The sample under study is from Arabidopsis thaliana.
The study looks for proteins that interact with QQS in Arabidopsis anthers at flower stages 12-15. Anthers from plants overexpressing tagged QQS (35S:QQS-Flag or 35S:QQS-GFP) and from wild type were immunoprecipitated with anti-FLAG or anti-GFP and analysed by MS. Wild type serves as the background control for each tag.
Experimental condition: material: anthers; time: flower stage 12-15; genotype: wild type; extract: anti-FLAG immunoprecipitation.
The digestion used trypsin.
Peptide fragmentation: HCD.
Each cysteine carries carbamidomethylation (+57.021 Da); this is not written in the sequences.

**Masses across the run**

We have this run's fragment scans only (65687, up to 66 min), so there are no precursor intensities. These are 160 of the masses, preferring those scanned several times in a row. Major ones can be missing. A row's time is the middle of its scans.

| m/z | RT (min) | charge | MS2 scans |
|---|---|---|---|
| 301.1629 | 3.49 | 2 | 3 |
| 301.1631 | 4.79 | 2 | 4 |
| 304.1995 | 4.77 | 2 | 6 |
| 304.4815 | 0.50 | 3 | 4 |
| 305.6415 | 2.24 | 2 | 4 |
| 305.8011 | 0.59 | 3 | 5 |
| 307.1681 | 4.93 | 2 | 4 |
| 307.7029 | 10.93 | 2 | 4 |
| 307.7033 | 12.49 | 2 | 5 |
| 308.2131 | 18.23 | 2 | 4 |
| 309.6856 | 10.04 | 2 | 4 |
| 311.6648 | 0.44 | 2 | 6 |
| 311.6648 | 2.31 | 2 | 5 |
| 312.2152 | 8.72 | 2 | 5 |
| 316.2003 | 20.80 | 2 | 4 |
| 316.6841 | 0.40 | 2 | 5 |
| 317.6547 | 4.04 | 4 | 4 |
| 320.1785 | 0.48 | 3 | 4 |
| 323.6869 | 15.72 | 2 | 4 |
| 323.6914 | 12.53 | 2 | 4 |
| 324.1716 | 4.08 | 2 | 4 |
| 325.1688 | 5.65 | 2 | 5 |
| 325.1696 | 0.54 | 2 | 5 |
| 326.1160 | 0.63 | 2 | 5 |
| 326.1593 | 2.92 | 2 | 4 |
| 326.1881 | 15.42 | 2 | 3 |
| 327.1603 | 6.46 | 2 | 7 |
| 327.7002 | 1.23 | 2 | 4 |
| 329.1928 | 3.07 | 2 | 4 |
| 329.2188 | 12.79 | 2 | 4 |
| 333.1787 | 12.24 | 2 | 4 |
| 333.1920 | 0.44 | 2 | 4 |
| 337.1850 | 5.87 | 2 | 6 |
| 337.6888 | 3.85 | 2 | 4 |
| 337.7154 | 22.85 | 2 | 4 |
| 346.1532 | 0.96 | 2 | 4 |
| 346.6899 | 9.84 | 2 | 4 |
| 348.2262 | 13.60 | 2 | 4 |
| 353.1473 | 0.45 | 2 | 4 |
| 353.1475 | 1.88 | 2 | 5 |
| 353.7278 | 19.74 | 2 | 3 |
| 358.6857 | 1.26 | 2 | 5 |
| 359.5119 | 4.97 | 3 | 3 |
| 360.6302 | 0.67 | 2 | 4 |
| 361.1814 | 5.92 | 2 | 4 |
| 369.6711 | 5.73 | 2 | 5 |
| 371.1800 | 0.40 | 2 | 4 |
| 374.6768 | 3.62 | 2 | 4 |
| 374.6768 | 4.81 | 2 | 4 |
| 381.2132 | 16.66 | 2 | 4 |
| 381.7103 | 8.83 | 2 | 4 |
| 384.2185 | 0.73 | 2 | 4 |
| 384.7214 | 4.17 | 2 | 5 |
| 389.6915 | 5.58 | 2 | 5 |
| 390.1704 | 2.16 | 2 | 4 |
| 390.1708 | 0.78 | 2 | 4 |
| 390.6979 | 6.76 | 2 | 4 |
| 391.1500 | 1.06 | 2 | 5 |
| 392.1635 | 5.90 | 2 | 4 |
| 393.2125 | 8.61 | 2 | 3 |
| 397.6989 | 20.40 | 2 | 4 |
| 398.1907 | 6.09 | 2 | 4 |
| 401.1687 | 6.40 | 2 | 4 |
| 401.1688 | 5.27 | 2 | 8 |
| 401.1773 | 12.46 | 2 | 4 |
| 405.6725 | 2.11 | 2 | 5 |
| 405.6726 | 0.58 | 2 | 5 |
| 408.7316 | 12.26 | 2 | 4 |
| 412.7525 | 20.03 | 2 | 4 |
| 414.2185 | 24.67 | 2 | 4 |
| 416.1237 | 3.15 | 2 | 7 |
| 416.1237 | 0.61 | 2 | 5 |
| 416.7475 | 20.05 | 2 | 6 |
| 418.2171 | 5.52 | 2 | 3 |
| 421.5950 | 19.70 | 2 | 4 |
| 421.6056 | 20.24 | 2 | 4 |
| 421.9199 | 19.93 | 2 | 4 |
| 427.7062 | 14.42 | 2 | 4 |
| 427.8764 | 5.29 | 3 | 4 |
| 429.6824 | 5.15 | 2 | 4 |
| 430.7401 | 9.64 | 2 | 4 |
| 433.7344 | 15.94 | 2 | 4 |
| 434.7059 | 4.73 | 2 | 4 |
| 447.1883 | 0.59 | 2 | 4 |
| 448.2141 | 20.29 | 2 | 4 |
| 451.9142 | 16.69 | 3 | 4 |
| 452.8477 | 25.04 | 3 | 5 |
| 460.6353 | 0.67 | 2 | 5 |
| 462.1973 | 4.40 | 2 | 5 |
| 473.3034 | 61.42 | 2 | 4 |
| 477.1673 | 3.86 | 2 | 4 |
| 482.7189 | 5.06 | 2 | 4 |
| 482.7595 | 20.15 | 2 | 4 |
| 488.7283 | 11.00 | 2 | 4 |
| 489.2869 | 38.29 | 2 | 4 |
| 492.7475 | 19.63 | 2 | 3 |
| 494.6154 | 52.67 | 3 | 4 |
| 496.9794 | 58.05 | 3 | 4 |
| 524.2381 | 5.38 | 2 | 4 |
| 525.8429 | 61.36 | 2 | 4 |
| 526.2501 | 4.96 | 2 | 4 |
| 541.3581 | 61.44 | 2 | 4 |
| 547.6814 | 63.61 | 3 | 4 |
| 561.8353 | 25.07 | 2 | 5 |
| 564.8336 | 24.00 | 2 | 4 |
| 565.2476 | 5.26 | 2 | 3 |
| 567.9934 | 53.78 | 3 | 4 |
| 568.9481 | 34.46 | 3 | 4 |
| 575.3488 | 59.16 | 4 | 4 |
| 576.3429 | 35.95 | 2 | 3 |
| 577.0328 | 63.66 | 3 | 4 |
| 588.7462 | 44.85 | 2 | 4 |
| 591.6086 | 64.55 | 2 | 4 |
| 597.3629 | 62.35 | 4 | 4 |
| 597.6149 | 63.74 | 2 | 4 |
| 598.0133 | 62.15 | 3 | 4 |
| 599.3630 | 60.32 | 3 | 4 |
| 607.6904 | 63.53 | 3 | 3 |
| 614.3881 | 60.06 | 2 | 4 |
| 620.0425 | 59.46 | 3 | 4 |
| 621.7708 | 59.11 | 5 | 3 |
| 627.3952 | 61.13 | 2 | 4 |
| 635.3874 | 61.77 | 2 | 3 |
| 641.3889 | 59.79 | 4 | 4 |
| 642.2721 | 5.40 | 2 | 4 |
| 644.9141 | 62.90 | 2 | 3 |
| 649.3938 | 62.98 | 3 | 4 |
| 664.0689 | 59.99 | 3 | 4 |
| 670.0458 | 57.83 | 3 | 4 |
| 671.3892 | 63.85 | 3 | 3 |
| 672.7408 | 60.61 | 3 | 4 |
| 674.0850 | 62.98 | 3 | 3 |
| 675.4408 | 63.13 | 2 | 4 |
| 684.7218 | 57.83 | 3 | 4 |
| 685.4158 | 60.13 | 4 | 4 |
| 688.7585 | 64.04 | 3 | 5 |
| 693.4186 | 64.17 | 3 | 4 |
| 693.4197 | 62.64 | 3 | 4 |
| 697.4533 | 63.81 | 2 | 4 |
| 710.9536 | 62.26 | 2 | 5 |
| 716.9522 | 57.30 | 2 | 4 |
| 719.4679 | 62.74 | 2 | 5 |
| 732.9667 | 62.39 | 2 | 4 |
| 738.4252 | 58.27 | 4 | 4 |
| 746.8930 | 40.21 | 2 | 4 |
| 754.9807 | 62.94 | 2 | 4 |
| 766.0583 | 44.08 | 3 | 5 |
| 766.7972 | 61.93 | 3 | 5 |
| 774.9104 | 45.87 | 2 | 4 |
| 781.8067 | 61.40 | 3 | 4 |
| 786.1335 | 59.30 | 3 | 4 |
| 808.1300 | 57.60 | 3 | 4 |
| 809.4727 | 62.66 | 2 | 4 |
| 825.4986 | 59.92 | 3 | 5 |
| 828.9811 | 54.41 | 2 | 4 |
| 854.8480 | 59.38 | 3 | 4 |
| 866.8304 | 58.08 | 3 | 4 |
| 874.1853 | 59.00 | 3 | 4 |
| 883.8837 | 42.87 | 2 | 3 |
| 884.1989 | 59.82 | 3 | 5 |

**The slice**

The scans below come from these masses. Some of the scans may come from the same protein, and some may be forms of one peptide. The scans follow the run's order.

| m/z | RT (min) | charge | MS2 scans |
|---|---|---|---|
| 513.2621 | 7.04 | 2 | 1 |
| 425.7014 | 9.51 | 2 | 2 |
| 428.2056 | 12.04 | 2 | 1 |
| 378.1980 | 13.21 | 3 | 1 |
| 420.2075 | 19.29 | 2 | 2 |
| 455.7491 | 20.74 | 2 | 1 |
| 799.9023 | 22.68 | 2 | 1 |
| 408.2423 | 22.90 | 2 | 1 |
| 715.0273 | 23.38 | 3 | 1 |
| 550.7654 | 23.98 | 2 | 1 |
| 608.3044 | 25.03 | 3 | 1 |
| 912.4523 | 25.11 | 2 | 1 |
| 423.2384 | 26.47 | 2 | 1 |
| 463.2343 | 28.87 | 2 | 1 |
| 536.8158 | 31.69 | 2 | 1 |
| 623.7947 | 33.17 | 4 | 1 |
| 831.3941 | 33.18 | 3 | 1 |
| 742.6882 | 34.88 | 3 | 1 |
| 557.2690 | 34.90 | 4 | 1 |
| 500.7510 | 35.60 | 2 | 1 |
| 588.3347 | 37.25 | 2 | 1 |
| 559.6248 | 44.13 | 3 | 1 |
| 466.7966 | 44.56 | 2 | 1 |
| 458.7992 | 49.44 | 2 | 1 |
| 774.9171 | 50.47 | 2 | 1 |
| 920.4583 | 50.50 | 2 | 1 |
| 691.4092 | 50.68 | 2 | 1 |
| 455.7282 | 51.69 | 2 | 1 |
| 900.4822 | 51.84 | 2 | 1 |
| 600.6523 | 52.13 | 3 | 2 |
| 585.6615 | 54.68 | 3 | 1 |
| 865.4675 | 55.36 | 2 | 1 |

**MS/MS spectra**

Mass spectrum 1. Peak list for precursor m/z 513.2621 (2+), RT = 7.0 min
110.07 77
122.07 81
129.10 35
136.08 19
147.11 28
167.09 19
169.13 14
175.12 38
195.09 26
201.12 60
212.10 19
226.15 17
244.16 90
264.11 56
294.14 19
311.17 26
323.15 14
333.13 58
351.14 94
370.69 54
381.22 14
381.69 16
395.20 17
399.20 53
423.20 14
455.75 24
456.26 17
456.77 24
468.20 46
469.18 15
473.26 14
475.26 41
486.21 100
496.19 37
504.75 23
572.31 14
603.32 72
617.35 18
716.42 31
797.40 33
Match: DLGHQTAQR - 0.99
Source protein: UDP-glucose:glycoprotein glucosyltransferase (UGGT, Q0WL80)
Annotation:
* 110.07 = immonium H
* 175.12 = y_1
* 201.12 = a_2
* 212.10 = b_4++
* 323.15 = int(GHQ)
* 370.69 = y_6++
* 395.20 = a_4
* 399.20 = y_7++
* 423.20 = b_4
* 455.75 = y_8++
* 475.26 = y_4
* 504.75 = precursor-NH3++
* 603.32 = y_5
* 797.40 = y_7
Apparently also in the isolation window: NPVVVHHPK/2 at m/z 513.80, with y_1 147.11, y_2 244.16, b_3 311.17, y_3 381.22, y_5 617.35, y_6 716.42

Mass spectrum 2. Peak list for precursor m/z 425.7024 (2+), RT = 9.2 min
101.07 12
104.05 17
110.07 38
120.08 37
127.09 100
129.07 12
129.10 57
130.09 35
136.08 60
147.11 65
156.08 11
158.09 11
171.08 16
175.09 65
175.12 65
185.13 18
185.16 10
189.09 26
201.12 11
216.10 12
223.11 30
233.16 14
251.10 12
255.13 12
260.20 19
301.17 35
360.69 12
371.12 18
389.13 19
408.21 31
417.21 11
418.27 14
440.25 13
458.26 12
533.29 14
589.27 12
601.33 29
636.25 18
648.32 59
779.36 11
Match: AMDDSAIK - 0.99
Source protein: UDP-glucose:glycoprotein glucosyltransferase (UGGT, Q0WL80)
Annotation:
* 104.05 = immonium M
* 129.10 = y_1-H2O
* 130.09 = y_1-NH3
* 147.11 = y_1
* 175.09 = a_2
* 201.12 = y_4-NH3++
* 260.20 = y_2
* 389.13 = int(DDSA)
* 418.27 = y_4
* 533.29 = y_5
* 648.32 = y_6
* 779.36 = y_7

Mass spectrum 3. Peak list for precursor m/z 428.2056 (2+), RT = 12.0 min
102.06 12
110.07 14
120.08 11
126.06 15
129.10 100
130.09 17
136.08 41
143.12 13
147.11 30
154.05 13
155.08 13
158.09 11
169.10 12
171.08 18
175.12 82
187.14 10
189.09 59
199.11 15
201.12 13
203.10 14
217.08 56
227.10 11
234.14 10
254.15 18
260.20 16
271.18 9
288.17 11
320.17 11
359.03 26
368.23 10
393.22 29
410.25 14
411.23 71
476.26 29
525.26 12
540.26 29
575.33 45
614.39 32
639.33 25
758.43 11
Match: SEVM[+15.9949]AFR - 0.98
Source protein: UDP-glucose:glycoprotein glucosyltransferase (UGGT, Q0WL80)
Annotation:
* 102.06 = immonium E
* 120.08 = immonium F
* 158.09 = y_1-NH3
* 175.12 = y_1
* 189.09 = a_2
* 217.08 = b_2
* 288.17 = y_5-CH4SO++
* 320.17 = y_5++
* 393.22 = y_3
* 476.26 = y_4-CH4SO
* 540.26 = y_4
* 575.33 = y_5-CH4SO
* 639.33 = y_5

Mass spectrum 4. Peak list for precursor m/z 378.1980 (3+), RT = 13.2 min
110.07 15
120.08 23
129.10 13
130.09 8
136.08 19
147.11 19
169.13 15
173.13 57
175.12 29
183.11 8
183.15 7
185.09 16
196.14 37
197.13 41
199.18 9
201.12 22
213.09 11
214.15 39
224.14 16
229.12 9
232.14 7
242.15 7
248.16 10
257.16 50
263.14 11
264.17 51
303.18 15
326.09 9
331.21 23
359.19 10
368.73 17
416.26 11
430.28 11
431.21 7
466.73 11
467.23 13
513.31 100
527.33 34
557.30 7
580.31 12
Match: SIASGHLYER - 0.99
Source protein: UDP-glucose:glycoprotein glucosyltransferase (UGGT, Q0WL80)
Annotation:
* 110.07 = immonium H
* 136.08 = immonium Y
* 173.13 = a_2
* 175.12 = y_1
* 183.11 = b_2-H2O
* 201.12 = b_2
* 431.21 = y_7++
* 466.73 = y_8++
* 467.23 = y_3
* 580.31 = y_4

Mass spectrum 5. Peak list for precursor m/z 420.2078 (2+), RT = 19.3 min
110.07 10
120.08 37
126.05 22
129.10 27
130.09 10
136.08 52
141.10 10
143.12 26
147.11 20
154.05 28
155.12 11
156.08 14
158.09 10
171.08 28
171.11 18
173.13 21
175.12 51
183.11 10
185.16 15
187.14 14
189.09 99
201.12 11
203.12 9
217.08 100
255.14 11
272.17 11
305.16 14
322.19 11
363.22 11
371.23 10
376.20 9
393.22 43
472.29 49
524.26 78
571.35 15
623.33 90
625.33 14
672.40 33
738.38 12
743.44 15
Against scan 3, this peptide measures about 16.00 Da lighter. Recurring here: that scan's b_2, y_1 and y_3. Shifted by that mass: scan 3's y_4 to 524.26, y_5 to 623.33.
Match: SEVMAFR - 0.99
Source protein: UDP-glucose:glycoprotein glucosyltransferase (UGGT, Q0WL80)
Annotation:
* 120.08 = immonium F
* 158.09 = y_1-NH3
* 175.12 = y_1
* 189.09 = a_2
* 217.08 = b_2
* 305.16 = y_2-NH3
* 322.19 = y_2
* 376.20 = y_3-NH3
* 393.22 = y_3
* 524.26 = y_4
* 623.33 = y_5

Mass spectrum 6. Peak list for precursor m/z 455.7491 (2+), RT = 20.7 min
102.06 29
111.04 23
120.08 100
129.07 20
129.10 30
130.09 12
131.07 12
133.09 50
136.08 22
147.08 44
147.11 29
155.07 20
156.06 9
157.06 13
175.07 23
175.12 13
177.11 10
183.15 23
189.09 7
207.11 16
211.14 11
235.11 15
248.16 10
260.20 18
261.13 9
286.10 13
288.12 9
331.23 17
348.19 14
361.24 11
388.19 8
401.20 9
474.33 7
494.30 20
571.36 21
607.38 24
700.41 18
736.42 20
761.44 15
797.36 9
Match: SSELYALK - 0.99
Source protein: UDP-glucose:glycoprotein glucosyltransferase (UGGT, Q0WL80)
Annotation:
* 102.06 = immonium E
* 129.10 = y_1-H2O
* 130.09 = y_1-NH3
* 136.08 = immonium Y
* 147.08 = a_2
* 147.11 = y_1
* 157.06 = b_2-H2O
* 175.07 = b_2
* 260.20 = y_2
* 286.10 = b_3-H2O
* 331.23 = y_3
* 348.19 = int(LYA)
* 494.30 = y_4
* 607.38 = y_5
* 736.42 = y_6

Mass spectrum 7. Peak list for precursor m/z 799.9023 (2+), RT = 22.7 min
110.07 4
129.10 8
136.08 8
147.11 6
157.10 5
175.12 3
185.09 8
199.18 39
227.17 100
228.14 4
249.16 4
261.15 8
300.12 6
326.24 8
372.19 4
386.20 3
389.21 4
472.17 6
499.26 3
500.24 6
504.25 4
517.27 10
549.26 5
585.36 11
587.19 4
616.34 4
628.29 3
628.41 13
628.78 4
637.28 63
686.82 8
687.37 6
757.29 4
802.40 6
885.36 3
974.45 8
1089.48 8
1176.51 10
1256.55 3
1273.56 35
Match: LLVPSDGDDAVQQNK - 0.99
Source protein: UDP-glucose:glycoprotein glucosyltransferase (UGGT, Q0WL80)
Annotation:
* 129.10 = y_1-H2O
* 147.11 = y_1
* 157.10 = int(PS-CO)
* 185.09 = int(PS)
* 199.18 = a_2
* 227.17 = b_2
* 261.15 = y_2
* 300.12 = int(PSD)
* 326.24 = b_3
* 372.19 = y_3-NH3
* 389.21 = y_3
* 472.17 = int(PSDGD)
* 499.26 = y_4-H2O
* 500.24 = y_4-NH3
* 517.27 = y_4
* 587.19 = int(PSDGDD)
* 616.34 = y_5
* 628.78 = y_12-NH3++
* 637.28 = y_12++
* 686.82 = y_13++
* 687.37 = y_6
* 802.40 = y_7
* 974.45 = y_9
* 1089.48 = y_10
* 1176.51 = y_11
* 1273.56 = y_12

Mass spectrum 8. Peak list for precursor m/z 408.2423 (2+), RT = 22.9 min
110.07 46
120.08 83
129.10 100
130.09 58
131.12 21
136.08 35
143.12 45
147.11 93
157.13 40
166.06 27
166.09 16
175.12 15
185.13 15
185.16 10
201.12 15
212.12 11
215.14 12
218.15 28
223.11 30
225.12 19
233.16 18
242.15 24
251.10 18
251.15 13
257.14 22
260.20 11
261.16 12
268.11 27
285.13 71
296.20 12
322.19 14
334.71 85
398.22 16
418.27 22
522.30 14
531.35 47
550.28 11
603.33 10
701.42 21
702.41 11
Match: FHLSLAK - 0.95
Source protein: UDP-glucose:glycoprotein glucosyltransferase (UGGT, Q0WL80)
Annotation:
* 110.07 = immonium H
* 120.08 = immonium F
* 129.10 = y_1-H2O
* 130.09 = y_1-NH3
* 147.11 = y_1
* 157.13 = int(LA-CO)
* 185.13 = int(LA)
* 201.12 = y_2-NH3
* 218.15 = y_2
* 251.15 = int(HL)
* 257.14 = a_2
* 285.13 = b_2
* 334.71 = y_6++
* 398.22 = b_3
* 418.27 = y_4
* 531.35 = y_5

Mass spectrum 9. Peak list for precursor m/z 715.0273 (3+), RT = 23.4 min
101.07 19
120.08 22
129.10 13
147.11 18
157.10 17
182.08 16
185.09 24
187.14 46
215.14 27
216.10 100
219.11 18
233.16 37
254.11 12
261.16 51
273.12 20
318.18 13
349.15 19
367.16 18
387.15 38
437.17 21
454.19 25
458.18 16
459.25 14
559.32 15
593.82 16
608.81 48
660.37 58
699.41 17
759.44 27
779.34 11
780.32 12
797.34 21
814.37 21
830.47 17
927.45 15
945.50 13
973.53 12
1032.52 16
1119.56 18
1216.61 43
Match: TIENNGGQIPSSDAVTNAQVK - 0.99
Source protein: UDP-glucose:glycoprotein glucosyltransferase (UGGT, Q0WL80)
Annotation:
* 101.07 = immonium Q
* 129.10 = y_1-H2O
* 147.11 = y_1
* 157.10 = int(PS-CO)
* 185.09 = int(PS)
* 187.14 = a_2
* 215.14 = b_2
* 216.10 = int(TN)
* 387.15 = int(PSSD)
* 559.32 = y_5
* 608.81 = y_12++
* 660.37 = y_6
* 759.44 = y_7
* 797.34 = b_8-NH3
* 814.37 = b_8
* 830.47 = y_8
* 927.45 = b_9
* 945.50 = y_9
* 1032.52 = y_10
* 1119.56 = y_11
* 1216.61 = y_12

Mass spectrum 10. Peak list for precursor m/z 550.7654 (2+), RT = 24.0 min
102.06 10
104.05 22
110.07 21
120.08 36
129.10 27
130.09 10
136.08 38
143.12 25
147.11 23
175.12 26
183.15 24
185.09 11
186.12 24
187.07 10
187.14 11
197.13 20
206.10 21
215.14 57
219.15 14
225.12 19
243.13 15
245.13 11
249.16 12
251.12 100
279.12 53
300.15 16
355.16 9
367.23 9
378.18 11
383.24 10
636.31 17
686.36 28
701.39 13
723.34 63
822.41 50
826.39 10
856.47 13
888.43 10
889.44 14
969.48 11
Match: MFVSSAMATR - 0.99
Source protein: UDP-glucose:glycoprotein glucosyltransferase (UGGT, Q0WL80)
Annotation:
* 104.05 = immonium M
* 120.08 = immonium F
* 175.12 = y_1
* 251.12 = a_2
* 279.12 = b_2
* 378.18 = b_3
* 636.31 = y_6
* 723.34 = y_7
* 822.41 = y_8
* 969.48 = y_9

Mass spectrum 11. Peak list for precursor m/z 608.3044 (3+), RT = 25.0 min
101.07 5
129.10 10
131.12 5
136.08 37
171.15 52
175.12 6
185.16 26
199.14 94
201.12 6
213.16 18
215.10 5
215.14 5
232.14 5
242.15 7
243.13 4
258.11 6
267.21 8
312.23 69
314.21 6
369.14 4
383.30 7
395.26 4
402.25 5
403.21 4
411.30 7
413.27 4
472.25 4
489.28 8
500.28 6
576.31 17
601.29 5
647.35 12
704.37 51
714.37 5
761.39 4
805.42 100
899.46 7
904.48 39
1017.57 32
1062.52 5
Match: IQEQVYYGQIESHTK - 0.90
Source protein: UDP-glucose:glycoprotein glucosyltransferase (UGGT, Q0WL80)
Annotation:
* 101.07 = immonium Q
* 129.10 = y_1-H2O
* 136.08 = immonium Y
* 242.15 = b_2
* 472.25 = y_4
* 601.29 = y_5
* 714.37 = y_6
* 761.39 = b_6
* 899.46 = y_8
* 1062.52 = y_9

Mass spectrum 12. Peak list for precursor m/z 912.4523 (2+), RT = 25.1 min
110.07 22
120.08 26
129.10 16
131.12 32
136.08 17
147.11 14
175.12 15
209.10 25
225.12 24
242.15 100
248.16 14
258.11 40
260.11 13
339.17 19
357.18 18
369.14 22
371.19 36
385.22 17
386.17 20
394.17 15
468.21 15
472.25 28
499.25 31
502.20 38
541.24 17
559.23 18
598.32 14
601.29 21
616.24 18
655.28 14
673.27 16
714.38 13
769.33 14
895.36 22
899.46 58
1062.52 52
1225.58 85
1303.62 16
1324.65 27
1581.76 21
Match: IQEQVYYGQIESHTK as its M+1 isotope - 0.99
Source protein: UDP-glucose:glycoprotein glucosyltransferase (UGGT, Q0WL80)
Annotation:
* 110.07 = immonium H
* 129.10 = y_1-H2O
* 136.08 = immonium Y
* 147.11 = y_1
* 225.12 = b_2-NH3
* 242.15 = b_2
* 248.16 = y_2
* 258.11 = int(QE)
* 339.17 = int(EQV-H2O)
* 357.18 = int(EQV)
* 371.19 = b_3
* 385.22 = y_3
* 386.17 = int(QEQ)
* 472.25 = y_4
* 499.25 = b_4
* 598.32 = b_5
* 601.29 = y_5
* 714.38 = y_6
* 899.46 = y_8
* 1062.52 = y_9
* 1225.58 = y_10
* 1324.65 = y_11
* 1581.76 = y_13

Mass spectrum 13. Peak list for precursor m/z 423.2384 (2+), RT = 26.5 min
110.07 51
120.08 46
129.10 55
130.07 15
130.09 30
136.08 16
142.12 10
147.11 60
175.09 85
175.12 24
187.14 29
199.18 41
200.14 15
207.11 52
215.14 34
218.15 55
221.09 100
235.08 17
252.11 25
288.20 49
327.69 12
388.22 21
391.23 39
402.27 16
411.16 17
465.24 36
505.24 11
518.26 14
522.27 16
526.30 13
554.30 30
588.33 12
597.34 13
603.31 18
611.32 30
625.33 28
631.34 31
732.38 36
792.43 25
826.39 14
Match: ITIDDLR - 0.98
Source protein: UDP-glucose:glycoprotein glucosyltransferase (UGGT, Q0WL80) (or a close relative)
Annotation:
* 175.12 = y_1
* 187.14 = a_2
* 215.14 = b_2
* 288.20 = y_2
* 518.26 = y_4
* 631.34 = y_5
* 732.38 = y_6

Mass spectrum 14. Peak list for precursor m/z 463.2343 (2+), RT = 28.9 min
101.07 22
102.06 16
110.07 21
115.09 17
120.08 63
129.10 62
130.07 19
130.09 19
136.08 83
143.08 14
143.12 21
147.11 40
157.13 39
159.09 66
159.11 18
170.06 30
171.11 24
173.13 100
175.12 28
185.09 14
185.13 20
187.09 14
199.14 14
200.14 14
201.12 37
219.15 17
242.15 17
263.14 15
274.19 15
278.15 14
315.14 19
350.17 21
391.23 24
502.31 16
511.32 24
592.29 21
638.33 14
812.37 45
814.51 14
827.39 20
Match: LGYWQMK - 0.98
Source protein: UDP-glucose:glycoprotein glucosyltransferase (UGGT, Q0WL80)
Annotation:
* 101.07 = immonium Q
* 129.10 = y_1-H2O
* 130.09 = y_1-NH3
* 136.08 = immonium Y
* 143.12 = a_2
* 147.11 = y_1
* 159.09 = immonium W
* 171.11 = b_2
* 278.15 = y_2
* 592.29 = y_4
* 812.37 = y_6

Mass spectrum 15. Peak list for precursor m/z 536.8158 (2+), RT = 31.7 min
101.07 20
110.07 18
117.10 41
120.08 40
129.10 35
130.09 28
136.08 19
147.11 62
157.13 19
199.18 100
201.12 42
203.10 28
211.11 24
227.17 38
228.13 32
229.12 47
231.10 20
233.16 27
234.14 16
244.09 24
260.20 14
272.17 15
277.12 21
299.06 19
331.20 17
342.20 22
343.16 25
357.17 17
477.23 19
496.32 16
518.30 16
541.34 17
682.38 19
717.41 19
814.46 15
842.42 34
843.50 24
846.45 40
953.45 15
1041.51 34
Match: LLEAGELISK - 0.80
Source protein: UDP-glucose:glycoprotein glucosyltransferase (UGGT, Q0WL80), if the peptide is right
Annotation:
* 129.10 = y_1-H2O
* 130.09 = y_1-NH3
* 147.11 = y_1
* 199.18 = a_2
* 227.17 = b_2
* 234.14 = y_2
* 717.41 = y_7
* 846.45 = y_8

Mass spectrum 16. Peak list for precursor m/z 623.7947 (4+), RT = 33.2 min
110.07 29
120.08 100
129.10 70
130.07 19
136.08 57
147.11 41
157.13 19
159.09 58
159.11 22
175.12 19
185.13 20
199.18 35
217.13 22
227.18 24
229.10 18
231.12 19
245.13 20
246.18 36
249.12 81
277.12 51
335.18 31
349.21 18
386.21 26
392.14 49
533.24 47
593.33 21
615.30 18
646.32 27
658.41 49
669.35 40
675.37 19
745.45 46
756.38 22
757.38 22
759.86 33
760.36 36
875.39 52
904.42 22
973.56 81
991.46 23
Match: KGESMLNDVNYLHSPETSEDVK - 0.90
Source protein: UDP-glucose:glycoprotein glucosyltransferase (UGGT, Q0WL80)
Annotation:
* 110.07 = immonium H
* 129.10 = y_1-H2O
* 136.08 = immonium Y
* 147.11 = y_1
* 246.18 = y_2
* 533.24 = b_5
* 646.32 = b_6
* 759.86 = y_13++
* 760.36 = b_7
* 875.39 = b_8
* 904.42 = y_8
* 991.46 = y_9

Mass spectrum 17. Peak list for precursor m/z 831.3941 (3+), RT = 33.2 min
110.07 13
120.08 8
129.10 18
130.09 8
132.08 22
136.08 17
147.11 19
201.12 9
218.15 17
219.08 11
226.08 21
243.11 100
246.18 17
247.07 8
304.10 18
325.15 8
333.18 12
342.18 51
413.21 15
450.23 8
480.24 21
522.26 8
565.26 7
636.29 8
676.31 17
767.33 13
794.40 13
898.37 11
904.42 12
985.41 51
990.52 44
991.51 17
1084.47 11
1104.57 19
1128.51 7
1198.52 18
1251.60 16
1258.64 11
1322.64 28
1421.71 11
Same neutral mass as scan 16, at another charge and at about the same time. Shared peaks include that scan's y_1, y_2 and y_8.
Match: KGESMLNDVNYLHSPETSEDVK - 0.60
Source protein: UDP-glucose:glycoprotein glucosyltransferase (UGGT, Q0WL80), if the peptide is right
Annotation:
* 110.07 = immonium H
* 129.10 = y_1-H2O
* 130.09 = y_1-NH3
* 136.08 = immonium Y
* 147.11 = y_1
* 246.18 = y_2
* 904.42 = y_8
* 1128.51 = y_10

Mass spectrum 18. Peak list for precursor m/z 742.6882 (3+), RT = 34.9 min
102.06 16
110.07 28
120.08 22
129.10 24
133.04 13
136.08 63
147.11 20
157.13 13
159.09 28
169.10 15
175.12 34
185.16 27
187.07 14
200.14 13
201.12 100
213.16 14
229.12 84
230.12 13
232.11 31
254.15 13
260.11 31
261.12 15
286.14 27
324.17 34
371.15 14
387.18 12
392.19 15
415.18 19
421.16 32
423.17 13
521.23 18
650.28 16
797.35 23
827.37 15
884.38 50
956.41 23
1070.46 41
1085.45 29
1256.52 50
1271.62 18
Match: SVHVTYLNNLEEDDMYKR - 0.90
Source protein: UDP-glucose:glycoprotein glucosyltransferase (UGGT, Q0WL80)
Annotation:
* 102.06 = immonium E
* 110.07 = immonium H
* 136.08 = immonium Y
* 169.10 = b_2-H2O
* 175.12 = y_1
* 324.17 = b_3
* 827.37 = y_6
* 956.41 = y_7
* 1085.45 = y_8
Apparently also in the isolation window: VEGEWSFEENMK/2 at m/z 742.82, with y_1 147.11, b_2 229.12, b_3 286.14, y_3 392.19, b_4 415.18, y_4 521.23, y_5 650.28, y_6 797.35, y_7 884.38, y_8 1070.46, y_10 1256.52

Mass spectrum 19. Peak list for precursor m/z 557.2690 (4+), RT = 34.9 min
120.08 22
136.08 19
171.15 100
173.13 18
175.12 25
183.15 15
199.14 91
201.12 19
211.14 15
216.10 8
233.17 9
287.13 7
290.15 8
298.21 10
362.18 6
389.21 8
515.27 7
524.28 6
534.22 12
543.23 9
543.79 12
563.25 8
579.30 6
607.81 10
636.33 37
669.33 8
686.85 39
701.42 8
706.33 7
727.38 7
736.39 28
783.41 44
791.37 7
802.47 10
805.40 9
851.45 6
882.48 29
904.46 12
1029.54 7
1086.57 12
Match: SVHVTYLNNLEEDDMYKR - 0.60
Source protein: UDP-glucose:glycoprotein glucosyltransferase (UGGT, Q0WL80), if the peptide is right
Annotation:
* 136.08 = immonium Y
* 175.12 = y_1
* 524.28 = b_5
* 534.22 = y_8-H2O++
* 543.23 = y_8++
* 579.30 = y_4-H2O
* 669.33 = b_6-H2O
Apparently also in the isolation window: VVVTGGAGFVGSHLVDR/3 at m/z 557.31, with b_2 199.14, y_2 290.15, b_3 298.21, y_3 389.21, y_7 783.41, y_8 882.48, y_10 1086.57

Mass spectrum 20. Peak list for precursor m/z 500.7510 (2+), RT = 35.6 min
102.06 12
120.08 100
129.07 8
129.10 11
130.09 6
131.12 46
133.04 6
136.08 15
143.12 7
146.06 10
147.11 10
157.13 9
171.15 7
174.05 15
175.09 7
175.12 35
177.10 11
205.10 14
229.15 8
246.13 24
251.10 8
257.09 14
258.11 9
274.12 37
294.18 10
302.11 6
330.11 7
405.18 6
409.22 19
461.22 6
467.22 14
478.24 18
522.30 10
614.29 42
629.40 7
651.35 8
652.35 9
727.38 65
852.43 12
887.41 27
Match: LCLFYER - 0.99
Source protein: UDP-glucose:glycoprotein glucosyltransferase (UGGT, Q0WL80)
Annotation:
* 102.06 = immonium E
* 120.08 = immonium F
* 133.04 = immonium C(cam)
* 136.08 = immonium Y
* 175.12 = y_1
* 246.13 = a_2
* 274.12 = b_2
* 467.22 = y_3
* 614.29 = y_4
* 727.38 = y_5
* 887.41 = y_6

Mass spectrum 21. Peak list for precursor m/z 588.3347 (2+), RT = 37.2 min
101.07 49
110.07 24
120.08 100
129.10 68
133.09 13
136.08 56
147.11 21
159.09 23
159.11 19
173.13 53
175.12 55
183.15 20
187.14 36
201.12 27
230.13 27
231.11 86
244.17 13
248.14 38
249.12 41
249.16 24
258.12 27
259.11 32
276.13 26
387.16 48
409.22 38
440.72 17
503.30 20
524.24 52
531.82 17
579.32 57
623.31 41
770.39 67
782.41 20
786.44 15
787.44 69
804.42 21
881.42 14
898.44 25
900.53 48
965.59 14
Match: QFLGNLNTLR - 0.65
Source protein: UDP-glucose:glycoprotein glucosyltransferase (UGGT, Q0WL80), if the peptide is right
Annotation:
* 101.07 = a_1
* 120.08 = immonium F
* 175.12 = y_1
* 248.14 = a_2
* 258.12 = b_2-H2O
* 259.11 = b_2-NH3
* 276.13 = b_2
* 503.30 = y_4
* 579.32 = precursor-H2O++
* 770.39 = b_7-NH3
* 787.44 = y_7
* 900.53 = y_8

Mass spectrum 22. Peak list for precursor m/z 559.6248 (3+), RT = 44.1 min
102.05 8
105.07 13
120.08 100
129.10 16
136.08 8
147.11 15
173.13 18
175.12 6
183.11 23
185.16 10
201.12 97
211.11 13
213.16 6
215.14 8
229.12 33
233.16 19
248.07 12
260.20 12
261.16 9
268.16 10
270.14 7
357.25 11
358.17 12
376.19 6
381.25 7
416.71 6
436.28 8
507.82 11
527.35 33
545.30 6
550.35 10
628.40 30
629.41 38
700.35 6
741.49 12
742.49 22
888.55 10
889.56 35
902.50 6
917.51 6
Match: SCLVESVDEELLKR - 0.60; else TVADQGMQRAEVMIK - 0.10
More than one peptide fits the precursor and some of the fragments.
Source protein: UDP-glucose:glycoprotein glucosyltransferase (UGGT, Q0WL80), if the peptide is right
Annotation, taking the likeliest candidate:
* 102.05 = immonium E
* 175.12 = y_1
* 248.07 = b_2
* 902.50 = y_7

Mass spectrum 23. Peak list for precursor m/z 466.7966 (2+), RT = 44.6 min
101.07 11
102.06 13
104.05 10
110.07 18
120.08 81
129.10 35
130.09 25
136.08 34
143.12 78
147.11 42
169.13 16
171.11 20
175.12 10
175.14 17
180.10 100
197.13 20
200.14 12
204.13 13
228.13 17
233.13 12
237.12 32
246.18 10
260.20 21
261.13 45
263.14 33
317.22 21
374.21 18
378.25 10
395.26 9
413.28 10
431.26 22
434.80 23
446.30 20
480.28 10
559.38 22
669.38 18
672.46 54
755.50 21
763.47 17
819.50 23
Match: IM[+15.9949]ILSVLK - 0.99
Source protein: UDP-glucose:glycoprotein glucosyltransferase (UGGT, Q0WL80)
Annotation:
* 104.05 = immonium M
* 129.10 = y_1-H2O
* 130.09 = y_1-NH3
* 147.11 = y_1
* 197.13 = b_2-CH4SO
* 233.13 = a_2
* 260.20 = y_2
* 261.13 = b_2
* 374.21 = b_3
* 413.28 = int(ILSV)
* 434.80 = precursor-CH4SO++
* 446.30 = y_4
* 559.38 = y_5
* 672.46 = y_6
* 755.50 = y_7-CH4SO
* 819.50 = y_7

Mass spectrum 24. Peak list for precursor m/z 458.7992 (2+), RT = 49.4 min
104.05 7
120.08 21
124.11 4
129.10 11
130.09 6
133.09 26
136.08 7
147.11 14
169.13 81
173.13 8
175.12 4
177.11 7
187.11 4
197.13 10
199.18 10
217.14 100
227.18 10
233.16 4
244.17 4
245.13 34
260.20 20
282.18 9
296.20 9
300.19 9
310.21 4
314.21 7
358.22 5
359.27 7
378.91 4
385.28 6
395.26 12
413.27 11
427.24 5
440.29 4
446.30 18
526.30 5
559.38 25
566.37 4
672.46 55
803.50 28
Compared with scan 23, this peptide measures about 15.99 Da lighter. Recurring here: scan 23's y_1, y_2, y_4, y_5 and y_6. Moved by the same mass: scan 23's b_2 to 245.13, b_3 to 358.22, y_7 to 803.50.
Match: IMILSVLK - 0.99
Source protein: UDP-glucose:glycoprotein glucosyltransferase (UGGT, Q0WL80)
Annotation:
* 104.05 = immonium M
* 129.10 = y_1-H2O
* 130.09 = y_1-NH3
* 147.11 = y_1
* 187.11 = int(SV)
* 199.18 = int(IL-CO)
* 217.14 = a_2
* 227.18 = int(IL)
* 245.13 = b_2
* 260.20 = y_2
* 282.18 = int(LSV-H2O)
* 296.20 = int(ILS-H2O)
* 300.19 = int(LSV)
* 314.21 = int(ILS)
* 358.22 = b_3
* 359.27 = y_3
* 413.27 = int(ILSV)
* 446.30 = y_4
* 559.38 = y_5
* 672.46 = y_6
* 803.50 = y_7

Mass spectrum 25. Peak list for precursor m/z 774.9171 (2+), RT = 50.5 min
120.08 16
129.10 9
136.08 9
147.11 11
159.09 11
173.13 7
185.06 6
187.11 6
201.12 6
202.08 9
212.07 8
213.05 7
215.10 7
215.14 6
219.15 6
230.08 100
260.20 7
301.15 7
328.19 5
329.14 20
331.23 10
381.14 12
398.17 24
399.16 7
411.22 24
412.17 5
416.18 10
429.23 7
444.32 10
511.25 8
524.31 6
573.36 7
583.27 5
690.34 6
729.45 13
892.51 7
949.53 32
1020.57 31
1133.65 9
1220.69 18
Match: DNVSLAGYGVELALK - 0.99
Source protein: UDP-glucose:glycoprotein glucosyltransferase (UGGT, Q0WL80)
Annotation:
* 129.10 = y_1-H2O
* 136.08 = immonium Y
* 147.11 = y_1
* 173.13 = int(SL-CO)
* 187.11 = int(VS)
* 201.12 = int(SL)
* 202.08 = a_2
* 212.07 = b_2-H2O
* 213.05 = b_2-NH3
* 230.08 = b_2
* 260.20 = y_2
* 301.15 = a_3
* 329.14 = b_3
* 331.23 = y_3
* 398.17 = b_4-H2O
* 416.18 = b_4
* 444.32 = y_4
* 511.25 = b_5-H2O
* 573.36 = y_5
* 583.27 = b_6-NH3
* 729.45 = y_7
* 892.51 = y_8
* 949.53 = y_9
* 1020.57 = y_10
* 1133.65 = y_11
* 1220.69 = y_12

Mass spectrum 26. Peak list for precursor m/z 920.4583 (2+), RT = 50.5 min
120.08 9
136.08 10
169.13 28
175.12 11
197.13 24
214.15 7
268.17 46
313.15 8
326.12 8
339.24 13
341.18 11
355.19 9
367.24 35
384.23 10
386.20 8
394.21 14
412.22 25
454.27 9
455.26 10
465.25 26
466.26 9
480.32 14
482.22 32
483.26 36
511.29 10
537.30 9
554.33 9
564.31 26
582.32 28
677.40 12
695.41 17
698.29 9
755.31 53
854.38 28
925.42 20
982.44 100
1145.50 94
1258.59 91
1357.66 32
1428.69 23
Match: AGSPVAVLYGAVGTDCFR - 0.99
Source protein: UDP-glucose:glycoprotein glucosyltransferase (UGGT, Q0WL80)
Annotation:
* 120.08 = immonium F
* 136.08 = immonium Y
* 169.13 = int(PV-CO)
* 175.12 = y_1
* 197.13 = int(PV)
* 268.17 = int(PVA)
* 313.15 = b_4
* 341.18 = int(GSPV)
* 355.19 = int(SPVA)
* 367.24 = int(PVAV)
* 394.21 = b_5-H2O
* 412.22 = b_5
* 455.26 = a_6
* 465.25 = b_6-H2O
* 482.22 = y_3
* 483.26 = b_6
* 554.33 = a_7
* 564.31 = b_7-H2O
* 582.32 = b_7
* 677.40 = b_8-H2O
* 695.41 = b_8
* 698.29 = y_5
* 755.31 = y_6
* 854.38 = y_7
* 925.42 = y_8
* 982.44 = y_9
* 1145.50 = y_10
* 1258.59 = y_11
* 1357.66 = y_12
* 1428.69 = y_13

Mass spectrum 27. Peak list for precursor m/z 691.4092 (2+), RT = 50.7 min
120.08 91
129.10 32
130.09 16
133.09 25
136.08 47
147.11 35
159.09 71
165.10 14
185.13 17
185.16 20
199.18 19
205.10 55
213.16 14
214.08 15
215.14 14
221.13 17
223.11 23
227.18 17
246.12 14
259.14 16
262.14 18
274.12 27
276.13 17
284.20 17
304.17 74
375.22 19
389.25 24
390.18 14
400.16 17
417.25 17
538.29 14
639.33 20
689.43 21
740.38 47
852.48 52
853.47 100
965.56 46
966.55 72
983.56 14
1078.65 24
Match: FGVILYSTQLIK - 0.99
Source protein: UDP-glucose:glycoprotein glucosyltransferase (UGGT, Q0WL80)
Annotation:
* 120.08 = immonium F
* 129.10 = y_1-H2O
* 130.09 = y_1-NH3
* 136.08 = immonium Y
* 147.11 = y_1
* 205.10 = b_2
* 304.17 = b_3
* 389.25 = a_4
* 417.25 = b_4
* 689.43 = y_6
* 852.48 = y_7
* 965.56 = y_8
* 1078.65 = y_9
Apparently also in the isolation window: GSSWLLTTYLDK/2 at m/z 692.36, with y_2 262.14, y_3 375.22, y_4 538.29, y_5 639.33, y_6 740.38, y_7 853.47, y_8 966.55

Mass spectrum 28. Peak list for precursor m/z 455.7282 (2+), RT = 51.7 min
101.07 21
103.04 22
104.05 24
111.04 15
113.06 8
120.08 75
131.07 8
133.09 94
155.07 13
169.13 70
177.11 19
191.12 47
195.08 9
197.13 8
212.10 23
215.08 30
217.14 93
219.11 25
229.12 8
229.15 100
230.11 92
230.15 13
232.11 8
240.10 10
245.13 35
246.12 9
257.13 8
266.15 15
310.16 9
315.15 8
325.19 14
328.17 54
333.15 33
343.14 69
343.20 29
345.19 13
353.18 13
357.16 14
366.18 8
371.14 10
Match: not identified

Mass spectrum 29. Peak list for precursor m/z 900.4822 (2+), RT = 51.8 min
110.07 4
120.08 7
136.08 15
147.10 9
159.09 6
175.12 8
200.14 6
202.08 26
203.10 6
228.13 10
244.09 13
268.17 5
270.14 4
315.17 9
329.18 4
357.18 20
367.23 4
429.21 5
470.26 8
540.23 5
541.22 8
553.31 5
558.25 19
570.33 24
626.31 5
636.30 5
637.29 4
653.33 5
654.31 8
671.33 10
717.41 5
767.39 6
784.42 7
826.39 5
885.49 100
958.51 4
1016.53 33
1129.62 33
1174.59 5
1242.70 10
Match: SNINEILMPAFPGQLR - 0.99
Source protein: UDP-glucose:glycoprotein glucosyltransferase (UGGT, Q0WL80)
Annotation:
* 120.08 = immonium F
* 175.12 = y_1
* 200.14 = int(NI-CO)
* 202.08 = b_2
* 228.13 = int(NI)
* 244.09 = int(NE)
* 315.17 = b_3
* 357.18 = int(INE)
* 429.21 = b_4
* 470.26 = int(INEI)
* 540.23 = b_5-H2O
* 541.22 = b_5-NH3
* 553.31 = y_5-NH3
* 558.25 = b_5
* 570.33 = y_5
* 653.33 = b_6-H2O
* 654.31 = b_6-NH3
* 671.33 = b_6
* 717.41 = y_6
* 767.39 = b_7-NH3
* 784.42 = b_7
* 885.49 = y_8
* 1016.53 = y_9
* 1129.62 = y_10
* 1242.70 = y_11

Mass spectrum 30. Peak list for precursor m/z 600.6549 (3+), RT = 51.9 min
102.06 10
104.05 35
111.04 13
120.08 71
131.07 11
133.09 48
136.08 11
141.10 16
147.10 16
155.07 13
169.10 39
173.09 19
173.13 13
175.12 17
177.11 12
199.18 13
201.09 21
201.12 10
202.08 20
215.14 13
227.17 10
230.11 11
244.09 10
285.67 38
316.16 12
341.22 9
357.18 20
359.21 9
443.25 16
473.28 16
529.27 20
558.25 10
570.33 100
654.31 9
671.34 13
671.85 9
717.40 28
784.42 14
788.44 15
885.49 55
Same neutral mass as scan 29, at another charge and at about the same time. The peaks in common include that scan's b_2, b_5, b_6, b_7, y_1, y_5, y_6 and y_8.
Match: SNINEILMPAFPGQLR - 0.99
Source protein: UDP-glucose:glycoprotein glucosyltransferase (UGGT, Q0WL80)
Annotation:
* 102.06 = immonium E
* 104.05 = immonium M
* 120.08 = immonium F
* 141.10 = int(PA-CO)
* 169.10 = int(PA)
* 175.12 = y_1
* 199.18 = int(IL-CO)
* 202.08 = b_2
* 227.17 = int(IL)
* 244.09 = int(NE)
* 285.67 = y_5++
* 316.16 = int(PAF)
* 357.18 = int(INE)
* 359.21 = y_6++
* 443.25 = y_8++
* 473.28 = y_4
* 558.25 = b_5
* 570.33 = y_5
* 654.31 = b_6-NH3
* 671.34 = b_6
* 717.40 = y_6
* 784.42 = b_7
* 788.44 = y_7
* 885.49 = y_8

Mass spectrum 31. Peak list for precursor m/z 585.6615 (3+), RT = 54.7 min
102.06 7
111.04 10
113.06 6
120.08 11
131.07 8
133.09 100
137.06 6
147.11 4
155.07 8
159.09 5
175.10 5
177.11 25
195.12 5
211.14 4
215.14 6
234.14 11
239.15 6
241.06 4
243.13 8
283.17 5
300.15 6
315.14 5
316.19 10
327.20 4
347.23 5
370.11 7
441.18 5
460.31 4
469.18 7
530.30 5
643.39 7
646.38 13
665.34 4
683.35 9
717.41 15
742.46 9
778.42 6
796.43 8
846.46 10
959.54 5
Match: WQGTPLLLEAGELISK - 0.99
Source protein: UDP-glucose:glycoprotein glucosyltransferase (UGGT, Q0WL80)
Annotation:
* 102.06 = immonium E
* 147.11 = y_1
* 159.09 = immonium W
* 234.14 = y_2
* 300.15 = int(GEL)
* 315.14 = b_2
* 347.23 = y_3
* 460.31 = y_4
* 646.38 = y_6
* 665.34 = b_6-H2O
* 683.35 = b_6
* 717.41 = y_7
* 778.42 = b_7-H2O
* 796.43 = b_7
* 846.46 = y_8
* 959.54 = y_9

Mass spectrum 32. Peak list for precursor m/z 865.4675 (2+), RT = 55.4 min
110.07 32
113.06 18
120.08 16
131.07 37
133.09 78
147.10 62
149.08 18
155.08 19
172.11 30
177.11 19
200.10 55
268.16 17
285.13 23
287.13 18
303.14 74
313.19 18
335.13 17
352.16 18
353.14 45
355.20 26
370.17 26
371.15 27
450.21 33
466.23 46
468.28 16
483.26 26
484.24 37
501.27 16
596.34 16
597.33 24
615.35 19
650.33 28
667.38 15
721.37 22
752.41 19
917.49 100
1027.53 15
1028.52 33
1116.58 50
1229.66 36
Match: QASTLLAQPVASLFHF - 0.99
Source protein: UDP-glucose:glycoprotein glucosyltransferase (UGGT, Q0WL80)
Annotation:
* 110.07 = immonium H
* 120.08 = immonium F
* 172.11 = a_2
* 200.10 = b_2
* 268.16 = int(PVA)
* 285.13 = y_2-H2O
* 287.13 = b_3
* 303.14 = y_2
* 313.19 = int(LAQ)
* 355.20 = int(PVAS)
* 370.17 = b_4-H2O
* 371.15 = b_4-NH3
* 450.21 = y_3
* 468.28 = int(PVASL)
* 483.26 = b_5-H2O
* 484.24 = b_5-NH3
* 501.27 = b_5
* 596.34 = b_6-H2O
* 615.35 = int(PVASLF)
* 650.33 = y_5
* 667.38 = b_7-H2O
* 721.37 = y_6
* 917.49 = y_8
* 1027.53 = y_9-H2O
* 1028.52 = y_9-NH3
* 1116.58 = y_10
* 1229.66 = y_11

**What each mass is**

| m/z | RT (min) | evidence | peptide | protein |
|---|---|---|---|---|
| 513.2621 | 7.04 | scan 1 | DLGHQTAQR | UGGT |
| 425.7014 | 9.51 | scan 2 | AMDDSAIK | UGGT |
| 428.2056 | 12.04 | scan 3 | SEVM[+15.9949]AFR | UGGT |
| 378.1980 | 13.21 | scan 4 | SIASGHLYER | UGGT |
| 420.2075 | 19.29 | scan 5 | SEVMAFR | UGGT |
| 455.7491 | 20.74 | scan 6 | SSELYALK | UGGT |
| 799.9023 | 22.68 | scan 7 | LLVPSDGDDAVQQNK | UGGT |
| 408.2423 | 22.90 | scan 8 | FHLSLAK | UGGT |
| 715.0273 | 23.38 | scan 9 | TIENNGGQIPSSDAVTNAQVK | UGGT |
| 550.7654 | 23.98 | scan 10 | MFVSSAMATR | UGGT |
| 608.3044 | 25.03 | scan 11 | IQEQVYYGQIESHTK | UGGT |
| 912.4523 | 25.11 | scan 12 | IQEQVYYGQIESHTK as its M+1 isotope | UGGT |
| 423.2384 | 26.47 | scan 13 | ITIDDLR | UGGT (or a close relative) |
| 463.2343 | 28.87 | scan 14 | LGYWQMK | UGGT |
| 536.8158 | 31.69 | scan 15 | LLEAGELISK (uncertain) | UGGT, if the peptide is right |
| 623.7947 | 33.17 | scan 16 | KGESMLNDVNYLHSPETSEDVK | UGGT |
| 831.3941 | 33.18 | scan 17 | KGESMLNDVNYLHSPETSEDVK (uncertain) | UGGT, if the peptide is right |
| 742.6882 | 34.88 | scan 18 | SVHVTYLNNLEEDDMYKR | UGGT |
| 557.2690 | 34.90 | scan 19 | SVHVTYLNNLEEDDMYKR (uncertain) | UGGT, if the peptide is right |
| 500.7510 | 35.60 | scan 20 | LCLFYER | UGGT |
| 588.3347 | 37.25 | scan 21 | QFLGNLNTLR (uncertain) | UGGT, if the peptide is right |
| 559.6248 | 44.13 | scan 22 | SCLVESVDEELLKR (uncertain) | UGGT, if the peptide is right |
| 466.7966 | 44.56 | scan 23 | IM[+15.9949]ILSVLK | UGGT |
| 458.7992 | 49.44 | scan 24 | IMILSVLK | UGGT |
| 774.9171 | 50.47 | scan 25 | DNVSLAGYGVELALK | UGGT |
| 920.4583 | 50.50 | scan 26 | AGSPVAVLYGAVGTDCFR | UGGT |
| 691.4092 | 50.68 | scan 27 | FGVILYSTQLIK | UGGT |
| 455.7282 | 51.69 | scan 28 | not assigned | - |
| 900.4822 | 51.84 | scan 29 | SNINEILMPAFPGQLR | UGGT |
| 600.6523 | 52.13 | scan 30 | SNINEILMPAFPGQLR | UGGT |
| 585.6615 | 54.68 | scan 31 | WQGTPLLLEAGELISK | UGGT |
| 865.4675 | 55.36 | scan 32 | QASTLLAQPVASLFHF | UGGT |

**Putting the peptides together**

- Scans 1, 2, 3, 4, 5, 6, 7, 8, 9, 10, 11, 12, 13, 14, 16, 18, 20, 23, 24, 25, 26, 27, 29, 30, 31 and 32: 22 peptides of UDP-glucose:glycoprotein glucosyltransferase (UGGT, Q0WL80). These scans cover residues 41-56, 92-107, 190-207, 209-215, 248-262, 268-275, 309-315, 334-342, 456-473, 476-491, 530-562, 690-704, 741-762, 838-844, 976-985, 1178-1184, 1199-1206, 1221-1227, 1246-1260, 1305-1314 and 1318-1325 of its 1613 residues. 1 of the peptides could also come from a close relative. Scans 15, 17, 19, 21 and 22 may belong here too.